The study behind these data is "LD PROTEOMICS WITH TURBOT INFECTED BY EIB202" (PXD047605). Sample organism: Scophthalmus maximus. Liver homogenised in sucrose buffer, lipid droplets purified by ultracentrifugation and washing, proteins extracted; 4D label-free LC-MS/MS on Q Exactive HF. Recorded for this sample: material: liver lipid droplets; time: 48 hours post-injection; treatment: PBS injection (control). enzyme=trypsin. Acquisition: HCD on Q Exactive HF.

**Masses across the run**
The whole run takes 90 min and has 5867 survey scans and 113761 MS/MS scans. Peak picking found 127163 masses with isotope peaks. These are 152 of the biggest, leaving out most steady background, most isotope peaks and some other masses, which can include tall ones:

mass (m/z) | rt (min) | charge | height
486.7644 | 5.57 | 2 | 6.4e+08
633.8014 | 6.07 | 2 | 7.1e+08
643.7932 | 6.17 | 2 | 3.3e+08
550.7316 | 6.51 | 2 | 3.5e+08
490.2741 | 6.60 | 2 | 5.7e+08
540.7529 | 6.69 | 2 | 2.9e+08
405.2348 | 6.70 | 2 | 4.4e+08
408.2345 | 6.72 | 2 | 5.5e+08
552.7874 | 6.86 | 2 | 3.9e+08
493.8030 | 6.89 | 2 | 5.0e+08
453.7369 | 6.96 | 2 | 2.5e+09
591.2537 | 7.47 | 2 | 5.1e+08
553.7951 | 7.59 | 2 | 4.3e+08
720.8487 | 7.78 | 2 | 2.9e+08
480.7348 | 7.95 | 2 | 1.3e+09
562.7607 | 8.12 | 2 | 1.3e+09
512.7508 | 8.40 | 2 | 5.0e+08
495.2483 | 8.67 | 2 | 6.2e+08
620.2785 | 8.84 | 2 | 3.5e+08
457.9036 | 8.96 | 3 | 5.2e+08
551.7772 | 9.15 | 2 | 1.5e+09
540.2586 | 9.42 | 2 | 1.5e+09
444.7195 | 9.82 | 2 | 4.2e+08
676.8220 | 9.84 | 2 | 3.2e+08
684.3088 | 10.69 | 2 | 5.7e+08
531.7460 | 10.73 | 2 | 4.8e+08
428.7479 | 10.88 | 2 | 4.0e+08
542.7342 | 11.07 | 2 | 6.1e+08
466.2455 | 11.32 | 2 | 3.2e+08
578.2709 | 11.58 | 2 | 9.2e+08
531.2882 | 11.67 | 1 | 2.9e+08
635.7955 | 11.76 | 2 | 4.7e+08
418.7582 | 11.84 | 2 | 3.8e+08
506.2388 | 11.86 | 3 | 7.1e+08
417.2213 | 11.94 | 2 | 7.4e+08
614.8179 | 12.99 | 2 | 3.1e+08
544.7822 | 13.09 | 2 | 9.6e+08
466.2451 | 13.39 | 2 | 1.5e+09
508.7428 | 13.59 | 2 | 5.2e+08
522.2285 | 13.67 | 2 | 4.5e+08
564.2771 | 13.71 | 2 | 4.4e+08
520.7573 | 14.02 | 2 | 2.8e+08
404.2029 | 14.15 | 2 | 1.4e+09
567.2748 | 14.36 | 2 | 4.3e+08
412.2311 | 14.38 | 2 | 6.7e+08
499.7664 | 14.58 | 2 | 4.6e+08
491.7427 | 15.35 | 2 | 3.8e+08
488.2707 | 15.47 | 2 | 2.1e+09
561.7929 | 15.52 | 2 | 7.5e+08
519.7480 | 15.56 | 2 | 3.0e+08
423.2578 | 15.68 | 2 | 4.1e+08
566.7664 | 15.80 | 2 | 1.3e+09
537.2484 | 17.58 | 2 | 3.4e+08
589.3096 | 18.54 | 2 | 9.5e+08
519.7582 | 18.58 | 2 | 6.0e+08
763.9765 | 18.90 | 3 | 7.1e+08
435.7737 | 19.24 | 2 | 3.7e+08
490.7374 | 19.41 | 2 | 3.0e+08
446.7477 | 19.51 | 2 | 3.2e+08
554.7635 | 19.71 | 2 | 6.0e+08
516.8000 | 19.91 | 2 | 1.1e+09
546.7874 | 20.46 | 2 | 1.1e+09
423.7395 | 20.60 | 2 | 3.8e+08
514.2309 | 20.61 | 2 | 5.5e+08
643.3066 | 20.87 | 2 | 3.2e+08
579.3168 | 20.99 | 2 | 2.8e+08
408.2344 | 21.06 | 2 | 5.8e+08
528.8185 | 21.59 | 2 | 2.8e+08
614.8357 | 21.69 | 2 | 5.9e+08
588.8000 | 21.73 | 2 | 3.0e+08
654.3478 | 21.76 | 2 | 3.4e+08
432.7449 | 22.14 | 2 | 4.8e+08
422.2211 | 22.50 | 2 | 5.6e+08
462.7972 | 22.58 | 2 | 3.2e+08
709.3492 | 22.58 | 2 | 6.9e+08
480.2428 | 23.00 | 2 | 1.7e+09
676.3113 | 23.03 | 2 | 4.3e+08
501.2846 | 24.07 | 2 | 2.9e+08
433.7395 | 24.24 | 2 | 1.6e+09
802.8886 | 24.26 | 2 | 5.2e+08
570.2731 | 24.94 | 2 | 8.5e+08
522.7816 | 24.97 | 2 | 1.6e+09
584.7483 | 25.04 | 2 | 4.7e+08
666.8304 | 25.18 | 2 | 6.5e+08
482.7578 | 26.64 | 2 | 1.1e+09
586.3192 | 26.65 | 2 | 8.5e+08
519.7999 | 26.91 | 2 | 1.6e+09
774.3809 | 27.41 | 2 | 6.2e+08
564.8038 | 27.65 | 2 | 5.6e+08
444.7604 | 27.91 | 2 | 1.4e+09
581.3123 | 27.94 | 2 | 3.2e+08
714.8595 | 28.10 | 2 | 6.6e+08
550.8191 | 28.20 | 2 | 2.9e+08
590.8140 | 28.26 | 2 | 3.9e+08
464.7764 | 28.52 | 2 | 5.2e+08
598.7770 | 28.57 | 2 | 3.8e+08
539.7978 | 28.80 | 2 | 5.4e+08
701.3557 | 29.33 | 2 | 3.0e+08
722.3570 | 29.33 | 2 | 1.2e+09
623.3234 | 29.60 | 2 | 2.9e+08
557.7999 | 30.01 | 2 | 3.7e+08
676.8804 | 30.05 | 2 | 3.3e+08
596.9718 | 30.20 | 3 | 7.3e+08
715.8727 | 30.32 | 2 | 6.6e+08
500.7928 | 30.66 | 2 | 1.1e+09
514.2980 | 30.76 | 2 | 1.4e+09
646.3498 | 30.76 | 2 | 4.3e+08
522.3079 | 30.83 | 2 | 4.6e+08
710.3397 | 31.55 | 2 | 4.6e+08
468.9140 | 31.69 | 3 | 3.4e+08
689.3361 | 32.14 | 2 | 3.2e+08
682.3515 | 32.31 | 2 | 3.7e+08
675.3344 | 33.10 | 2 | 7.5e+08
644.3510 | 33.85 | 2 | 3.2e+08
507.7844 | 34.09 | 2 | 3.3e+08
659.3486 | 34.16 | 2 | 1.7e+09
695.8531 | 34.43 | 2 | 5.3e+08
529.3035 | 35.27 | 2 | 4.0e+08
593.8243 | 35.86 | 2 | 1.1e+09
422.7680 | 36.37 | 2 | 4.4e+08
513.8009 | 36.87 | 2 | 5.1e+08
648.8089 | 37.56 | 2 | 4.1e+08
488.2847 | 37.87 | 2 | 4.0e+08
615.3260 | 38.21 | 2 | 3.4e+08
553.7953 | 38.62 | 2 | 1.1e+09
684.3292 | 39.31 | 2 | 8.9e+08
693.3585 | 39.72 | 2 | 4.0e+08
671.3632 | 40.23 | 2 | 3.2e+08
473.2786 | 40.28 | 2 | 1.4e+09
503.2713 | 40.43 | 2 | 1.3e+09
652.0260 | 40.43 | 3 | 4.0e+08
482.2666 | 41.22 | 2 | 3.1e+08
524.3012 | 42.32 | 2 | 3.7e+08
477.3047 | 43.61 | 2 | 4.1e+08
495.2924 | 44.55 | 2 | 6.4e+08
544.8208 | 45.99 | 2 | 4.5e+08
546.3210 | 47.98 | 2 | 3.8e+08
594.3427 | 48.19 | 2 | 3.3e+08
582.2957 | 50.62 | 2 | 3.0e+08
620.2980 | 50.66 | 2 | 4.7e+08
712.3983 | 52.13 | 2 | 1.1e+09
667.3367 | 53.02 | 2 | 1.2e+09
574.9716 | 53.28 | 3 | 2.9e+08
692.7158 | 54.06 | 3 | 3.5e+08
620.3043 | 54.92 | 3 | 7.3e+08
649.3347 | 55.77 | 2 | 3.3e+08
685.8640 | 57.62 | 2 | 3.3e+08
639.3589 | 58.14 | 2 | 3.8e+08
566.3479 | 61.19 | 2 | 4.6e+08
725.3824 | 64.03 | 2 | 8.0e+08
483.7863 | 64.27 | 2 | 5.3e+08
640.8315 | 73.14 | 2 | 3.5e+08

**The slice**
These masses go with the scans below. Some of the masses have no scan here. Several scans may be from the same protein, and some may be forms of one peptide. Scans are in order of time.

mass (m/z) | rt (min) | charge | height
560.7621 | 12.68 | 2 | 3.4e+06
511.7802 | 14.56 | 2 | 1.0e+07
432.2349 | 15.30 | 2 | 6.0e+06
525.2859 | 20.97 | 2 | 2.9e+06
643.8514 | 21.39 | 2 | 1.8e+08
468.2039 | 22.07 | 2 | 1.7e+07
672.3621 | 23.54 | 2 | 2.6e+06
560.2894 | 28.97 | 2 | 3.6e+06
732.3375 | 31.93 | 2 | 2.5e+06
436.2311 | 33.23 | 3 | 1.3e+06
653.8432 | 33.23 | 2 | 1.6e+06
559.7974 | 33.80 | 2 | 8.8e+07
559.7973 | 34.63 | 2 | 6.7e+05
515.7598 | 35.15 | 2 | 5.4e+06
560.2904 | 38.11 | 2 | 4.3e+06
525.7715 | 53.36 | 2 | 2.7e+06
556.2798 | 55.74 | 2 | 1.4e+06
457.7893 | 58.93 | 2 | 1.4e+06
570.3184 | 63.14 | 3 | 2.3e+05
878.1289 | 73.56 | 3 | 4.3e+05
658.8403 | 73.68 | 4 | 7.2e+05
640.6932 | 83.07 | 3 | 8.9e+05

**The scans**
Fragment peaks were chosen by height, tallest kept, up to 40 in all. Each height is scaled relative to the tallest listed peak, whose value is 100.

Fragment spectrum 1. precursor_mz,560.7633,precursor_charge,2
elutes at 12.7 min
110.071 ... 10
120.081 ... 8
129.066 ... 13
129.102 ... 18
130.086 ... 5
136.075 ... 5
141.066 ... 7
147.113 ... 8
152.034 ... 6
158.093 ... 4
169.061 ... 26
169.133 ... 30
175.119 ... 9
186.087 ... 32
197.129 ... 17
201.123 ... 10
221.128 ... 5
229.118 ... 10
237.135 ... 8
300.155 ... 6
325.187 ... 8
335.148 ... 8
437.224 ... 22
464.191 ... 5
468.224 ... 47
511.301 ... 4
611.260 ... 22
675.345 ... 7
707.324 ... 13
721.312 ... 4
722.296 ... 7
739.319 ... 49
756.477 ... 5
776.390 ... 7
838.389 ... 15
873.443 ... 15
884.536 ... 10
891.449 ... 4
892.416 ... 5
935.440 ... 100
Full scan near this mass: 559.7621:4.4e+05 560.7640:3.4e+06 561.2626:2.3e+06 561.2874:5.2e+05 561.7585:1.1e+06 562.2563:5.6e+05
First choice: GQPVQFEC[+57.0215]R
P(correct): 99%
Not ruled out: n/a
Source protein: Immunoglobulin superfamily, member 5b (igsf5b, A0A8D2ZQV3)
Labelled peaks: {"y1": 175.12, "y2": 335.15, "y3": 464.19, "y4": 611.26, "y5": 739.32, "y6": 838.39, "y7": 935.44, "y7^2+": 468.22, "b2": 186.09, "y5-H2O": 721.31, "y5-NH3": 722.30, "b2-NH3": 169.06, "a2": 158.09, "PV-CO internal": 169.13, "PV internal": 197.13, "QPV internal": 325.19, "F immonium": 120.08}

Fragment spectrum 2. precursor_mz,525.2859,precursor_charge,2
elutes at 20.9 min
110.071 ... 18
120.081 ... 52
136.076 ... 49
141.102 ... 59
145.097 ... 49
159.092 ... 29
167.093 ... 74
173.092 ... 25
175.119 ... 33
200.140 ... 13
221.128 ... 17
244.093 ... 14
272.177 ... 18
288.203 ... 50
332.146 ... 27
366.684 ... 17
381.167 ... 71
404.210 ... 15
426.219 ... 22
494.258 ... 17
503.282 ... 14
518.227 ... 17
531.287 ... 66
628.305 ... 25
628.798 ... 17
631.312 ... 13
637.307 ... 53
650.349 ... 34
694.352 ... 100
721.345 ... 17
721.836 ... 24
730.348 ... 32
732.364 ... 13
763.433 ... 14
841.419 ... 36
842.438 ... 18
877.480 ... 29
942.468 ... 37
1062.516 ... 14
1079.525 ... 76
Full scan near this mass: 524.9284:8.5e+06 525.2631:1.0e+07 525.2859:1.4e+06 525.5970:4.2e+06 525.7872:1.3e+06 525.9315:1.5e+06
First choice: TANLFVQEK
P(correct): 99%
Not ruled out: n/a
Source protein: Immunoglobulin superfamily, member 5b (igsf5b, A0A8D2ZQV3)
Labelled peaks: {"y3": 404.21, "y4": 503.28, "y5": 650.35, "y6": 763.43, "y7": 877.48, "b2": 173.09, "a2": 145.10, "F immonium": 120.08}

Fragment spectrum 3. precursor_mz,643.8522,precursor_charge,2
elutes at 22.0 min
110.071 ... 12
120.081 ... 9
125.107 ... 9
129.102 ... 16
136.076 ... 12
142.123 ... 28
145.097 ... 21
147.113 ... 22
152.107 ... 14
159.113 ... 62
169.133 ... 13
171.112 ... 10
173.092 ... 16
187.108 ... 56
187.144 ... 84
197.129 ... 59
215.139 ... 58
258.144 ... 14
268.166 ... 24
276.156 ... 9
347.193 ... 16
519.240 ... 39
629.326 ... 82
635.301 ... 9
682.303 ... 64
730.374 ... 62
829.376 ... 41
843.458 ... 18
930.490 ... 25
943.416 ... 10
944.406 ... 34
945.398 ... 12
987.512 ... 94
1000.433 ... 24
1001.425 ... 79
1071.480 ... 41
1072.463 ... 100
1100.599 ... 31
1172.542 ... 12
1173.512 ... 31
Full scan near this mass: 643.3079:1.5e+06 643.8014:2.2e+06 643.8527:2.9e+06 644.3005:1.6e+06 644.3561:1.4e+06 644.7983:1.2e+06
First choice: SVIGSITPQQEK
P(correct): 99%
Not ruled out: n/a
Source protein: ATP synthase subunit b (SMAX5B_014915, A0A2U9C0A8)
Labelled peaks: {"y1": 147.11, "y2": 276.16, "y5": 629.33, "y6": 730.37, "y7": 843.46, "y8": 930.49, "y9": 987.51, "y10": 1100.60, "b2": 187.11, "y1-H2O": 129.10, "y2-H2O": 258.14, "a2": 159.11}
Looks chimeric with: LTAGNFYGDAEK [z=2] - b2 215.14, y3 347.19, y5 519.24, y6 682.30, y7 829.38, y8 943.42, y9 1000.43, y10 1071.48

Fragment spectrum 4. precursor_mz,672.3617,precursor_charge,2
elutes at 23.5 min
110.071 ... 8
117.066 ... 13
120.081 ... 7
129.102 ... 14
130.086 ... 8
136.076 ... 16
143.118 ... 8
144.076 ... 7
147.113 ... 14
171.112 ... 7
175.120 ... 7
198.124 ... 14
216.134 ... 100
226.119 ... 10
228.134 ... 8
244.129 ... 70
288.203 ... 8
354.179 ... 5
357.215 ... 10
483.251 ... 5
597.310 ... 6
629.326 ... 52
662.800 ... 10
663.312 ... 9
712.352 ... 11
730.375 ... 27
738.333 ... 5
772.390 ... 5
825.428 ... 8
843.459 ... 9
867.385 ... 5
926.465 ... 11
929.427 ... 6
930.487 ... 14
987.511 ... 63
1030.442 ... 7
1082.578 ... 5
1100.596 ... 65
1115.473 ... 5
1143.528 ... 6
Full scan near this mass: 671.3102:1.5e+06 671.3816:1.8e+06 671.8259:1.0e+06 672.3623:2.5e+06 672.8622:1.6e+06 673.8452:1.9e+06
Against scan 3, this peptide measures about 57.02 Da heavier. Shared peaks include scan 3's y1, y5, y6, y7, y8, y9 and y10. Shifted by that mass: that scan's b2 to 244.13.
First choice: [+57.0215]-SVIGSITPQQEK
P(correct): 55%
Not ruled out: n/a
Source protein: ATP synthase subunit b (SMAX5B_014915, A0A2U9C0A8), if the peptide is right
Labelled peaks: {"y1": 147.11, "y5": 629.33, "y6": 730.38, "y7": 843.46, "y8": 930.49, "y9": 987.51, "y10": 1100.60, "b2": 244.13, "b3": 357.22, "y1-H2O": 129.10, "y1-NH3": 130.09, "y10-H2O": 1082.58, "b2-H2O": 226.12, "b5-H2O": 483.25, "a1": 117.07, "a2": 216.13, "IG-CO internal": 143.12, "IG internal": 171.11, "PQQ internal": 354.18}

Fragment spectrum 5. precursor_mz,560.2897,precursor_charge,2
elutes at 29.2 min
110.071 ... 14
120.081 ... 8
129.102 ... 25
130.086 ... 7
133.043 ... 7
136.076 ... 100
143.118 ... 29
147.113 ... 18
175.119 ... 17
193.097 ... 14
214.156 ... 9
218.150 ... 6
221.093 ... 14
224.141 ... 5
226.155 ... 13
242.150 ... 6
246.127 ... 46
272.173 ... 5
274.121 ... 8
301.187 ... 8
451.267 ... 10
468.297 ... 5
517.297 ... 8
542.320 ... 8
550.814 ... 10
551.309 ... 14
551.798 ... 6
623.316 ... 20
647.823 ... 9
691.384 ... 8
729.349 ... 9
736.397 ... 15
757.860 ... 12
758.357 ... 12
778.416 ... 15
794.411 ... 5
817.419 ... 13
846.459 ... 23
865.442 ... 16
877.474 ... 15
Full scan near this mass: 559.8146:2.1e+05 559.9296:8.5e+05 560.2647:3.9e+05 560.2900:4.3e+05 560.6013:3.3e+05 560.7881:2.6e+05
First choice: C[+57.0215]ITDLN[+0.9840]ALAK
P(correct): 75%
Not ruled out: n/a
Source protein: ATP synthase subunit b (SMAX5B_014915, A0A2U9C0A8), if the peptide is right
Labelled peaks: {"y1": 147.11, "y2": 218.15, "y5": 517.30, "y8": 846.46, "b2": 274.12, "y1-H2O": 129.10, "y1-NH3": 130.09, "a1": 133.04, "a2": 246.13}

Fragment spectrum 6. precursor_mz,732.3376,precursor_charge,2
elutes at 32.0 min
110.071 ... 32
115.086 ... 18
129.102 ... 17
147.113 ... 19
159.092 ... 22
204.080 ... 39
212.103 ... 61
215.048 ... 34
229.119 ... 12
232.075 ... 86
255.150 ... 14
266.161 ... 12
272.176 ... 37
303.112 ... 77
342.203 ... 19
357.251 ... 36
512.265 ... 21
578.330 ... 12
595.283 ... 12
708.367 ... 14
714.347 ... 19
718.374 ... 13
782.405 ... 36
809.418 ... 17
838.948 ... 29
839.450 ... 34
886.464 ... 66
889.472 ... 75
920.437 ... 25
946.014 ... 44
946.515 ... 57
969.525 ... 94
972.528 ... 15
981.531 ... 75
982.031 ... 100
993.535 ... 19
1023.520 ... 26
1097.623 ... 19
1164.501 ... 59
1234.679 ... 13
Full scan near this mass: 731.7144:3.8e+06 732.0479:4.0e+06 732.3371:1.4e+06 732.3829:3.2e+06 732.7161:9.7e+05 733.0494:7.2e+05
First choice: WLDESDAETEIR
P(correct): 90%
Not ruled out: n/a
Source protein: Very-long-chain (3R)-3-hydroxyacyl-CoA dehydratase (SMAX5B_010053, A0A2U9BYY8)
Labelled peaks: {"y6": 718.37, "y8": 920.44, "y10": 1164.50, "a2": 272.18, "W immonium": 159.09}
Looks chimeric with: AC[+57.0215]ALTIAEEHKPGEELSPLK [z=3] - y1 147.11, b2 232.08, b3 303.11, y3 357.25, y9 969.53, y10 1097.62, y11 1234.68

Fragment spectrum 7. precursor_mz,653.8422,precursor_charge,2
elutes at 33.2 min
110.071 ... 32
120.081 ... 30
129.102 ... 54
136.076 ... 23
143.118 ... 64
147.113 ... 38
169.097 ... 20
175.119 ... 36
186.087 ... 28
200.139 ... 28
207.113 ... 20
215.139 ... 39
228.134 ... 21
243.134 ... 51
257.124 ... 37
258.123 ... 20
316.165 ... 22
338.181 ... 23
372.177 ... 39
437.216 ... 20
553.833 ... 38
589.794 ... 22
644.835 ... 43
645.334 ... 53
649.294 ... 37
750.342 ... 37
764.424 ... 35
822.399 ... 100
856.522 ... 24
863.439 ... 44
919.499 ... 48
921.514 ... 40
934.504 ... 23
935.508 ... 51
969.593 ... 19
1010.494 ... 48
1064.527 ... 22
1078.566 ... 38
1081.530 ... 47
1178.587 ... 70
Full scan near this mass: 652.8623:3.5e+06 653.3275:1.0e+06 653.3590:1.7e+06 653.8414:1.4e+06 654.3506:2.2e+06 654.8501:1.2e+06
First choice: KPAFLTPDFDR
P(correct): 99%
Not ruled out: n/a
Source protein: Very-long-chain (3R)-3-hydroxyacyl-CoA dehydratase (SMAX5B_010053, A0A2U9BYY8)
Labelled peaks: {"y1": 175.12, "y3": 437.22, "y5": 649.29, "y6": 750.34, "y8": 1010.49, "y9": 1081.53, "y10": 1178.59, "y10^2+": 589.79, "precursor-H2O^2+": 644.84, "precursor-NH3^2+": 645.33, "PAF internal": 316.17, "F immonium": 120.08}

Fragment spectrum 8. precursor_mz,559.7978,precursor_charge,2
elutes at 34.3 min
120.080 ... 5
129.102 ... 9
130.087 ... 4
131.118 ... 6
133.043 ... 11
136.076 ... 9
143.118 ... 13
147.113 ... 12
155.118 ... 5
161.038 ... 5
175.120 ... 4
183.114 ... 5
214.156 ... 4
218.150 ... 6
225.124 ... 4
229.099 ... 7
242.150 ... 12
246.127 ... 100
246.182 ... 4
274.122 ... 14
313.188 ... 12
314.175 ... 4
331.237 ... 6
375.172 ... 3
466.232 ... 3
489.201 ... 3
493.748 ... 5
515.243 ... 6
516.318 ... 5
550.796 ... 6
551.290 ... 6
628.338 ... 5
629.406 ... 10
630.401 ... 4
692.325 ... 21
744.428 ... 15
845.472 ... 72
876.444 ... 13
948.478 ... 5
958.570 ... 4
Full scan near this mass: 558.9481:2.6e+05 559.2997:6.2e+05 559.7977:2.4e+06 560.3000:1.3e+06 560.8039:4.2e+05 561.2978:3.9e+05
First choice: C[+57.0215]ITDLNALAK
P(correct): 99%
Not ruled out: n/a
Source protein: ATP synthase subunit b (SMAX5B_014915, A0A2U9C0A8)
Labelled peaks: {"y1": 147.11, "y2": 218.15, "y3": 331.24, "y5": 516.32, "y6": 629.41, "y7": 744.43, "y8": 845.47, "y9": 958.57, "b2": 274.12, "b3": 375.17, "y1-H2O": 129.10, "y1-NH3": 130.09, "a1": 133.04, "a2": 246.13, "precursor-H2O^2+": 550.80, "precursor-NH3^2+": 551.29}

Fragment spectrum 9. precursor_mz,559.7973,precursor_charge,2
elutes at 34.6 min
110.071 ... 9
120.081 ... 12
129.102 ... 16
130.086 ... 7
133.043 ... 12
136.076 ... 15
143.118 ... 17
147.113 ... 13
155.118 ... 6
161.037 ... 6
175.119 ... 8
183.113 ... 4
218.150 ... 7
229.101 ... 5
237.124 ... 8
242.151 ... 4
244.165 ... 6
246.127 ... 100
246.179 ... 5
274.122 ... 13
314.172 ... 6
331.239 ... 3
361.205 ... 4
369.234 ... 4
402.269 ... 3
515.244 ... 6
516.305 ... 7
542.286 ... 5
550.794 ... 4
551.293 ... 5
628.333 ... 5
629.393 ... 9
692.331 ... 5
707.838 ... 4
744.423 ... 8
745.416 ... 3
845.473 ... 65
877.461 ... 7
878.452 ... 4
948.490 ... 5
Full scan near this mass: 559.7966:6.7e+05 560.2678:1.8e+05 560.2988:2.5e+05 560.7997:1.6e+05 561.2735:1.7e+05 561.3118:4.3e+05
Same precursor as scan 8 and at about the same time. Shared peaks include scan 8's b2, y1, y2, y3, y5, y6, y7 and y8.
First choice: C[+57.0215]ITDLNALAK
P(correct): 99%
Not ruled out: n/a
Source protein: ATP synthase subunit b (SMAX5B_014915, A0A2U9C0A8)
Labelled peaks: {"y1": 147.11, "y2": 218.15, "y3": 331.24, "y4": 402.27, "y5": 516.31, "y6": 629.39, "y7": 744.42, "y8": 845.47, "b2": 274.12, "y1-H2O": 129.10, "y1-NH3": 130.09, "a1": 133.04, "a2": 246.13, "precursor-H2O^2+": 550.79, "precursor-H2O^2+ 13C": 551.29}

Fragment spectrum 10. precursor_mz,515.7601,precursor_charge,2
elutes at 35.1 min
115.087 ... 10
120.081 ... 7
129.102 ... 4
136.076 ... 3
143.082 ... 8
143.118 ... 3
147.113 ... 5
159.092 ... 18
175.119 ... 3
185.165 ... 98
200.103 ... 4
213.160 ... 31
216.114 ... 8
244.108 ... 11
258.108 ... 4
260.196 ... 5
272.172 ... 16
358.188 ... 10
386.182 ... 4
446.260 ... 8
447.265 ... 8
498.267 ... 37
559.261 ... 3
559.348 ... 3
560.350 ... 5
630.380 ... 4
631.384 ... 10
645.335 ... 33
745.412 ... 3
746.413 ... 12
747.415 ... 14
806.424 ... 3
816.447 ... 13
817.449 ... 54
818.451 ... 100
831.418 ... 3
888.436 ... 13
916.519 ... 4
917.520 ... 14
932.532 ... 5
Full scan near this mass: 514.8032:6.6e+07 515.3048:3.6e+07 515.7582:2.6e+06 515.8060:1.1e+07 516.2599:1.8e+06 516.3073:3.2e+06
First choice: AAGWFPEPR
P(correct): 99%
Not ruled out: n/a
Source protein: Immunoglobulin superfamily, member 5b (igsf5b, A0A8D2ZQV3)
Labelled peaks: {"y1": 175.12, "y2": 272.17, "y4": 498.27, "y5": 645.34, "y6": 831.42, "y7": 888.44, "b2": 143.08, "b3": 200.10, "b4": 386.18, "a2": 115.09, "a4": 358.19, "F immonium": 120.08, "W immonium": 159.09}
Looks chimeric with: LVADAIGELK [z=2] - y1 147.11, b2 213.16, y2 260.20, y4 446.26, y5 559.35, y6 630.38, y7 745.41, y8 816.45

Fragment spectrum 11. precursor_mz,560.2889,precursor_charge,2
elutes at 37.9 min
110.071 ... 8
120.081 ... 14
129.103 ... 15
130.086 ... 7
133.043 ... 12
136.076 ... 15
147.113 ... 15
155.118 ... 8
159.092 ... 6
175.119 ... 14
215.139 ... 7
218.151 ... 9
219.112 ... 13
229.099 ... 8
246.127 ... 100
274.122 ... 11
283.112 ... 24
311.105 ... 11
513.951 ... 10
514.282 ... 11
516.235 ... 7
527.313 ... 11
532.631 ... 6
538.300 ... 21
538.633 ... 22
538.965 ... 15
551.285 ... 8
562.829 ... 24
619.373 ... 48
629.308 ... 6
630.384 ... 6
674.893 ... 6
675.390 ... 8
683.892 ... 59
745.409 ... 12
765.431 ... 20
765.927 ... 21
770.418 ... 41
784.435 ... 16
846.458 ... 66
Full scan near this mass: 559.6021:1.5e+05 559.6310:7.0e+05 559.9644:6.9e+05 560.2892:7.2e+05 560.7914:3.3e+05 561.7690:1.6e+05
Against scan 8, the neutral mass is about 0.98 Da heavier. The peaks in common include that scan's b2, y1 and y2. Shifted by that mass: that scan's y6 to 630.38, y7 to 745.41, y8 to 846.46.
First choice: C[+57.0215]ITDLN[+0.9840]ALAK
P(correct): 90%
Not ruled out: n/a
Source protein: ATP synthase subunit b (SMAX5B_014915, A0A2U9C0A8)
Labelled peaks: {"y1": 147.11, "y2": 218.15, "y6": 630.38, "y7": 745.41, "y8": 846.46, "b2": 274.12, "y1-H2O": 129.10, "y1-NH3": 130.09, "a1": 133.04, "a2": 246.13, "precursor-H2O^2+": 551.29}

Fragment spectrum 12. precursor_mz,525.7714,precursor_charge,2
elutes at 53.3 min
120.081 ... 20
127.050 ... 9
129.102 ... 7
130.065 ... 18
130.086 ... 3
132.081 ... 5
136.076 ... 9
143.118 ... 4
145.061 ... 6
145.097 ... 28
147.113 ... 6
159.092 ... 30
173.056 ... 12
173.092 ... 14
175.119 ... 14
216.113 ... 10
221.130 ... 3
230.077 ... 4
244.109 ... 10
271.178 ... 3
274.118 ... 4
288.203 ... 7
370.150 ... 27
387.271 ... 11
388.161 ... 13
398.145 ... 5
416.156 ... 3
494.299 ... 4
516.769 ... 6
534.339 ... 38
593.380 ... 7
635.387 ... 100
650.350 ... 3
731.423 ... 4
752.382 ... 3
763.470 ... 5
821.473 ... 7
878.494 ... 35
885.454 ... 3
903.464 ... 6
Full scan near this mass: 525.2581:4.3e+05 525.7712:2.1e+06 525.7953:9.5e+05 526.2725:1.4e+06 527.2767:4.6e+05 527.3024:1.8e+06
First choice: GDGWTFVLR
P(correct): 99%
Not ruled out: n/a
Source protein: Immunoglobulin superfamily, member 5b (igsf5b, A0A8D2ZQV3)
Labelled peaks: {"y1": 175.12, "y2": 288.20, "y3": 387.27, "y4": 534.34, "y5": 635.39, "y6": 821.47, "y7": 878.49, "b2": 173.06, "b3": 230.08, "b4": 416.16, "y2-NH3": 271.18, "b4-H2O": 398.15, "a2": 145.06, "a4": 388.16, "precursor-H2O^2+": 516.77, "GW-CO internal": 216.11, "GW internal": 244.11, "F immonium": 120.08, "W immonium": 159.09}

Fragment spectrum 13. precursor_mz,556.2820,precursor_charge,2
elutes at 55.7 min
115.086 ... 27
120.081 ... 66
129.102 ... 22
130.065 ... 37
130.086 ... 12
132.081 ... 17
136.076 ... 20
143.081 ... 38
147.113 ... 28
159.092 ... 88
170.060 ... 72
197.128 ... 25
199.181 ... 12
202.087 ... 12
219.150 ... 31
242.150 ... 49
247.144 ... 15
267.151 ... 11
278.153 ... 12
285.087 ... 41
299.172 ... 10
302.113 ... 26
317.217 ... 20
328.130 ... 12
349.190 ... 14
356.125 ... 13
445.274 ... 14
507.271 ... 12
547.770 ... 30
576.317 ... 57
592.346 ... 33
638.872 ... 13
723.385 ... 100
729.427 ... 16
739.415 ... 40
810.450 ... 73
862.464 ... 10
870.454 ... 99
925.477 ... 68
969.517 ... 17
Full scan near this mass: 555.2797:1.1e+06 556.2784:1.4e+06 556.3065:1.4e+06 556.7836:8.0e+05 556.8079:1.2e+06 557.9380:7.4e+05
First choice: WDAFFQGLK
P(correct): 99%
Not ruled out: n/a
Source protein: Uncharacterized protein (LOC118290238, A0A8D3A4N0)
Labelled peaks: {"y1": 147.11, "y3": 317.22, "y4": 445.27, "y5": 592.35, "y6": 739.42, "y7": 810.45, "y8": 925.48, "b2": 302.11, "y1-H2O": 129.10, "y1-NH3": 130.09, "precursor-NH3^2+": 547.77, "QGL internal": 299.17, "F immonium": 120.08, "W immonium": 159.09}

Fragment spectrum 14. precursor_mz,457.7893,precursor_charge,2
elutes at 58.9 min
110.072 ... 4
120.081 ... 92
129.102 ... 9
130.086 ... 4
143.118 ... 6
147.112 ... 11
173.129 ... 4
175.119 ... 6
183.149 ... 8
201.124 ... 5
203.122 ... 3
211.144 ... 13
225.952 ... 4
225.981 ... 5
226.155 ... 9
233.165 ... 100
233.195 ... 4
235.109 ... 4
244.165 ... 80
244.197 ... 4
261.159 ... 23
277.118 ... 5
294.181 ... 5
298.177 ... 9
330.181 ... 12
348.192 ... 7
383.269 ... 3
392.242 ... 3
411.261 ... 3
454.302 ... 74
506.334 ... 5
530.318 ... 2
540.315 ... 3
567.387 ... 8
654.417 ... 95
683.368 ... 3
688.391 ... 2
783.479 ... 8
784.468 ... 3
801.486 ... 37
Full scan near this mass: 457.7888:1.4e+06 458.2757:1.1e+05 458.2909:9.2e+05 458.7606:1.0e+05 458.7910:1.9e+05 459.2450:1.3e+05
First choice: LFSIPLPK
P(correct): 99%
Not ruled out: n/a
Source protein: Very-long-chain (3R)-3-hydroxyacyl-CoA dehydratase (SMAX5B_010053, A0A2U9BYY8)
Labelled peaks: {"y1": 147.11, "y2": 244.17, "y4": 454.30, "y5": 567.39, "y6": 654.42, "y7": 801.49, "b2": 261.16, "b3": 348.19, "y1-H2O": 129.10, "y1-NH3": 130.09, "y2-H2O": 226.16, "y7-H2O": 783.48, "y7-NH3": 784.47, "y7-H2O^2+": 392.24, "b3-H2O": 330.18, "b5-H2O": 540.32, "a2": 233.17, "SI-CO internal": 173.13, "IP-CO internal": 183.15, "SI internal": 201.12, "IP internal": 211.14, "FS internal": 235.11, "SIP internal": 298.18, "SIPL internal": 411.26, "F immonium": 120.08}

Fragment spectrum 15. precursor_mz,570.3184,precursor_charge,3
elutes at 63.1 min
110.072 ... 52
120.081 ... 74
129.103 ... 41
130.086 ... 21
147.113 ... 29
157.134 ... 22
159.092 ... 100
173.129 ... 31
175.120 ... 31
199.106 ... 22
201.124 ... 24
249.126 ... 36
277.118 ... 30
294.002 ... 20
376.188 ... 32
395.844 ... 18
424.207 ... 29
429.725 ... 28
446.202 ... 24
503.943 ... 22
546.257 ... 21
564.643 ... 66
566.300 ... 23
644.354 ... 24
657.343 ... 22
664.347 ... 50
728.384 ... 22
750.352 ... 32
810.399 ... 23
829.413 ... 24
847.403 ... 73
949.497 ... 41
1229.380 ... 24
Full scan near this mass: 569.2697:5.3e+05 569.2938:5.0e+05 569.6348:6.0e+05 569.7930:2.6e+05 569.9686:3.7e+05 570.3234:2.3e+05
First choice: unknown

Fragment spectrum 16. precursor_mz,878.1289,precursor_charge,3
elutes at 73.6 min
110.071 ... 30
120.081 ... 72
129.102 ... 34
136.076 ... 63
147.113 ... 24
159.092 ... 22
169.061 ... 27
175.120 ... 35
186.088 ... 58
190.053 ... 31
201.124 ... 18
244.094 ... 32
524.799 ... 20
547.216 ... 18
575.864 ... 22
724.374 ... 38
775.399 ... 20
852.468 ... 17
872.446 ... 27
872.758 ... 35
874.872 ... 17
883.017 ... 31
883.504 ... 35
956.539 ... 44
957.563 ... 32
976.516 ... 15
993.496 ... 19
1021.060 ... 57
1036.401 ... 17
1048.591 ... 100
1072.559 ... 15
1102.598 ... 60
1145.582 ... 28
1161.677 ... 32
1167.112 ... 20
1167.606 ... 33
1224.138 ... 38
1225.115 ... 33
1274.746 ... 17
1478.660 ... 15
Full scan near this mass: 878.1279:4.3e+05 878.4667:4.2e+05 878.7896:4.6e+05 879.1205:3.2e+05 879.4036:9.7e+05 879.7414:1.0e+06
First choice: GQNEYEFTLEFLLPVKPEVSHR
P(correct): 90%
Not ruled out: n/a
Source protein: Very-long-chain (3R)-3-hydroxyacyl-CoA dehydratase (SMAX5B_010053, A0A2U9BYY8)
Labelled peaks: {"y1": 175.12, "y6": 724.37, "y7": 852.47, "y9": 1048.59, "y9^2+": 524.80, "y10": 1161.68, "y11": 1274.75, "y16^2+": 956.54, "y17^2+": 1021.06, "y18^2+": 1102.60, "y19^2+": 1167.11, "y20^2+": 1224.14, "b2": 186.09, "b2-NH3": 169.06, "precursor-NH3^3+": 872.45, "NE internal": 244.09, "H immonium": 110.07, "F immonium": 120.08, "Y immonium": 136.08, "y19^2+ 13C": 1167.61}

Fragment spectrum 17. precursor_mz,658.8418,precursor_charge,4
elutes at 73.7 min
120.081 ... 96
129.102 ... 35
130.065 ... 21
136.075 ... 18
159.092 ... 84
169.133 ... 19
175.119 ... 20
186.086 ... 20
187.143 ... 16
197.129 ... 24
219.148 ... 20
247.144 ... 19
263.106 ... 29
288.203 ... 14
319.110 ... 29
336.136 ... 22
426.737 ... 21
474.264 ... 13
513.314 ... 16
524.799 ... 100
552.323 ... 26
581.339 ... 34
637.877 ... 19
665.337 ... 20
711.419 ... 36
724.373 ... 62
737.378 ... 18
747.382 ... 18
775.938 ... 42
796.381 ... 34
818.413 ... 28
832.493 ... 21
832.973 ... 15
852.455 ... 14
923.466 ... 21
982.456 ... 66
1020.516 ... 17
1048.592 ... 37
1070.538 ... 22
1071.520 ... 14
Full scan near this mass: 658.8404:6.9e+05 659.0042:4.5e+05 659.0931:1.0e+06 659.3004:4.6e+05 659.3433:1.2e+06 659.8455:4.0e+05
Same neutral mass as scan 16, at another charge and at about the same time. Shared peaks include scan 16's b2, y1, y6, y9 and y9^2+.
First choice: GQNEYEFTLEFLLPVKPEVSHR
P(correct): 90%
Not ruled out: n/a
Source protein: Very-long-chain (3R)-3-hydroxyacyl-CoA dehydratase (SMAX5B_010053, A0A2U9BYY8)
Labelled peaks: {"y1": 175.12, "y6": 724.37, "y7^2+": 426.74, "y9": 1048.59, "y9^2+": 524.80, "y10^2+": 581.34, "y11^2+": 637.88, "y12^2+": 711.42, "y13^2+": 775.94, "b2": 186.09, "PV-CO internal": 169.13, "PV internal": 197.13, "F immonium": 120.08, "Y immonium": 136.08}

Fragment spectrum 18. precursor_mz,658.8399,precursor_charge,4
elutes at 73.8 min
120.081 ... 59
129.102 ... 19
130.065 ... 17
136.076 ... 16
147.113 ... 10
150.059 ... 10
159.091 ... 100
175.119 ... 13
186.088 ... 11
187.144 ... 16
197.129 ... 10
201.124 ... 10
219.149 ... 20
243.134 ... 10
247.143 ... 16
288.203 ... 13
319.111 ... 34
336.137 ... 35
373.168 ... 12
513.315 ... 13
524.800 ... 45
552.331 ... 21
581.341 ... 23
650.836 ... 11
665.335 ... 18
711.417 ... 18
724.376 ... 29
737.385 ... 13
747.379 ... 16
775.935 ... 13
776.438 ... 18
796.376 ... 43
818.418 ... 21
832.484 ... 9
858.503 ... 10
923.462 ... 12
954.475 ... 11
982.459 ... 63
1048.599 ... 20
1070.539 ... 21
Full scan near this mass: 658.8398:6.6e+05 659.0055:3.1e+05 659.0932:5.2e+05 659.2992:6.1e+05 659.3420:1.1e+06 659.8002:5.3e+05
Same precursor as scan 17 and at about the same time. The peaks in common include that scan's b2, y1, y6, y9, y9^2+, y10^2+, y12^2+ and y13^2+.
First choice: GQNEYEFTLEFLLPVKPEVSHR
P(correct): 90%
Not ruled out: n/a
Source protein: Very-long-chain (3R)-3-hydroxyacyl-CoA dehydratase (SMAX5B_010053, A0A2U9BYY8)
Labelled peaks: {"y1": 175.12, "y6": 724.38, "y9": 1048.60, "y9^2+": 524.80, "y10^2+": 581.34, "y12^2+": 711.42, "y13^2+": 775.94, "y14^2+": 832.48, "b2": 186.09, "F immonium": 120.08, "Y immonium": 136.08, "y13^2+ 13C": 776.44}

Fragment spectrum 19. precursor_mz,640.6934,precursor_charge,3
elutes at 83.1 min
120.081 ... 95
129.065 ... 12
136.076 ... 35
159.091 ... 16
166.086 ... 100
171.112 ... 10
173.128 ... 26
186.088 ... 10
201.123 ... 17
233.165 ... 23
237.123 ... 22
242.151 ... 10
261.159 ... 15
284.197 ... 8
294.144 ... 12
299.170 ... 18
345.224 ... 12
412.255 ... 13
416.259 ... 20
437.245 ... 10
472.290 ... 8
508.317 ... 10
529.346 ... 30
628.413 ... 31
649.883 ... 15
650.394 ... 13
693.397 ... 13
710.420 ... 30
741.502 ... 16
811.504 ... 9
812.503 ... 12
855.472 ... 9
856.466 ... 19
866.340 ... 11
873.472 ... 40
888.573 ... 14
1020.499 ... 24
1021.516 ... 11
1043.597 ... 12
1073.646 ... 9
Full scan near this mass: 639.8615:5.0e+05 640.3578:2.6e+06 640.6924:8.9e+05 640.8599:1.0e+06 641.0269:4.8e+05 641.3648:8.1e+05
First choice: none found

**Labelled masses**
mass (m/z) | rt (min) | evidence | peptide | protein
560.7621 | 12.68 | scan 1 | GQPVQFEC[+57.0215]R | igsf5b
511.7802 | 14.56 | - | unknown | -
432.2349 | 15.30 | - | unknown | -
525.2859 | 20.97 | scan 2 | TANLFVQEK | igsf5b
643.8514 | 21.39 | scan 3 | SVIGSITPQQEK | ATP synthase subunit b (A0A2U9C0A8)
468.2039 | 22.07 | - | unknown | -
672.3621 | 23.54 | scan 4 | [+57.0215]-SVIGSITPQQEK (uncertain) | ATP synthase subunit b (A0A2U9C0A8), if the peptide is right
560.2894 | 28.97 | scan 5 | C[+57.0215]ITDLN[+0.9840]ALAK (uncertain) | ATP synthase subunit b (A0A2U9C0A8), if the peptide is right
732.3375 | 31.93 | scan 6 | WLDESDAETEIR | Very-long-chain (3R)-3-hydroxyacyl-CoA dehydratase (A0A2U9BYY8)
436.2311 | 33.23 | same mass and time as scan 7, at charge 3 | KPAFLTPDFDR | Very-long-chain (3R)-3-hydroxyacyl-CoA dehydratase (A0A2U9BYY8)
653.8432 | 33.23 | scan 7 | KPAFLTPDFDR | Very-long-chain (3R)-3-hydroxyacyl-CoA dehydratase (A0A2U9BYY8)
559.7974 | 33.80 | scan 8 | C[+57.0215]ITDLNALAK | ATP synthase subunit b (A0A2U9C0A8)
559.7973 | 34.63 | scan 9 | C[+57.0215]ITDLNALAK | ATP synthase subunit b (A0A2U9C0A8)
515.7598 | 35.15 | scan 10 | AAGWFPEPR | igsf5b
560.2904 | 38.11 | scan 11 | C[+57.0215]ITDLN[+0.9840]ALAK | ATP synthase subunit b (A0A2U9C0A8)
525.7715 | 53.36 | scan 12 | GDGWTFVLR | igsf5b
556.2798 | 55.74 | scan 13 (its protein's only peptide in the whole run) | WDAFFQGLK | Uncharacterized protein (A0A8D3A4N0) (rests on one peptide)
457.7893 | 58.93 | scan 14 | LFSIPLPK | Very-long-chain (3R)-3-hydroxyacyl-CoA dehydratase (A0A2U9BYY8)
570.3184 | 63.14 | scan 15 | unknown | -
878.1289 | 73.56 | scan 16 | GQNEYEFTLEFLLPVKPEVSHR | Very-long-chain (3R)-3-hydroxyacyl-CoA dehydratase (A0A2U9BYY8)
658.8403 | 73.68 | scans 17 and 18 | GQNEYEFTLEFLLPVKPEVSHR | Very-long-chain (3R)-3-hydroxyacyl-CoA dehydratase (A0A2U9BYY8)
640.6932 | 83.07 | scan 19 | unknown | -

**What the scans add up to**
- Scans 1, 2, 10 and 12: 4 peptides of Immunoglobulin superfamily, member 5b (igsf5b, A0A8D2ZQV3). These scans cover residues 86-94, 115-123 and 138-155 of its 360 residues.
- Scans 3, 8, 9 and 11: 2 peptides of ATP synthase subunit b (SMAX5B_014915, A0A2U9C0A8). These scans cover residues 218-229 and 235-244 of its 252 residues. Scans 4 and 5 may belong here too.
- Scans 6, 7, 14, 16, 17 and 18: 4 peptides of Very-long-chain (3R)-3-hydroxyacyl-CoA dehydratase (SMAX5B_010053, A0A2U9BYY8). These scans cover residues 48-69, 96-118 and 304-311 of its 357 residues.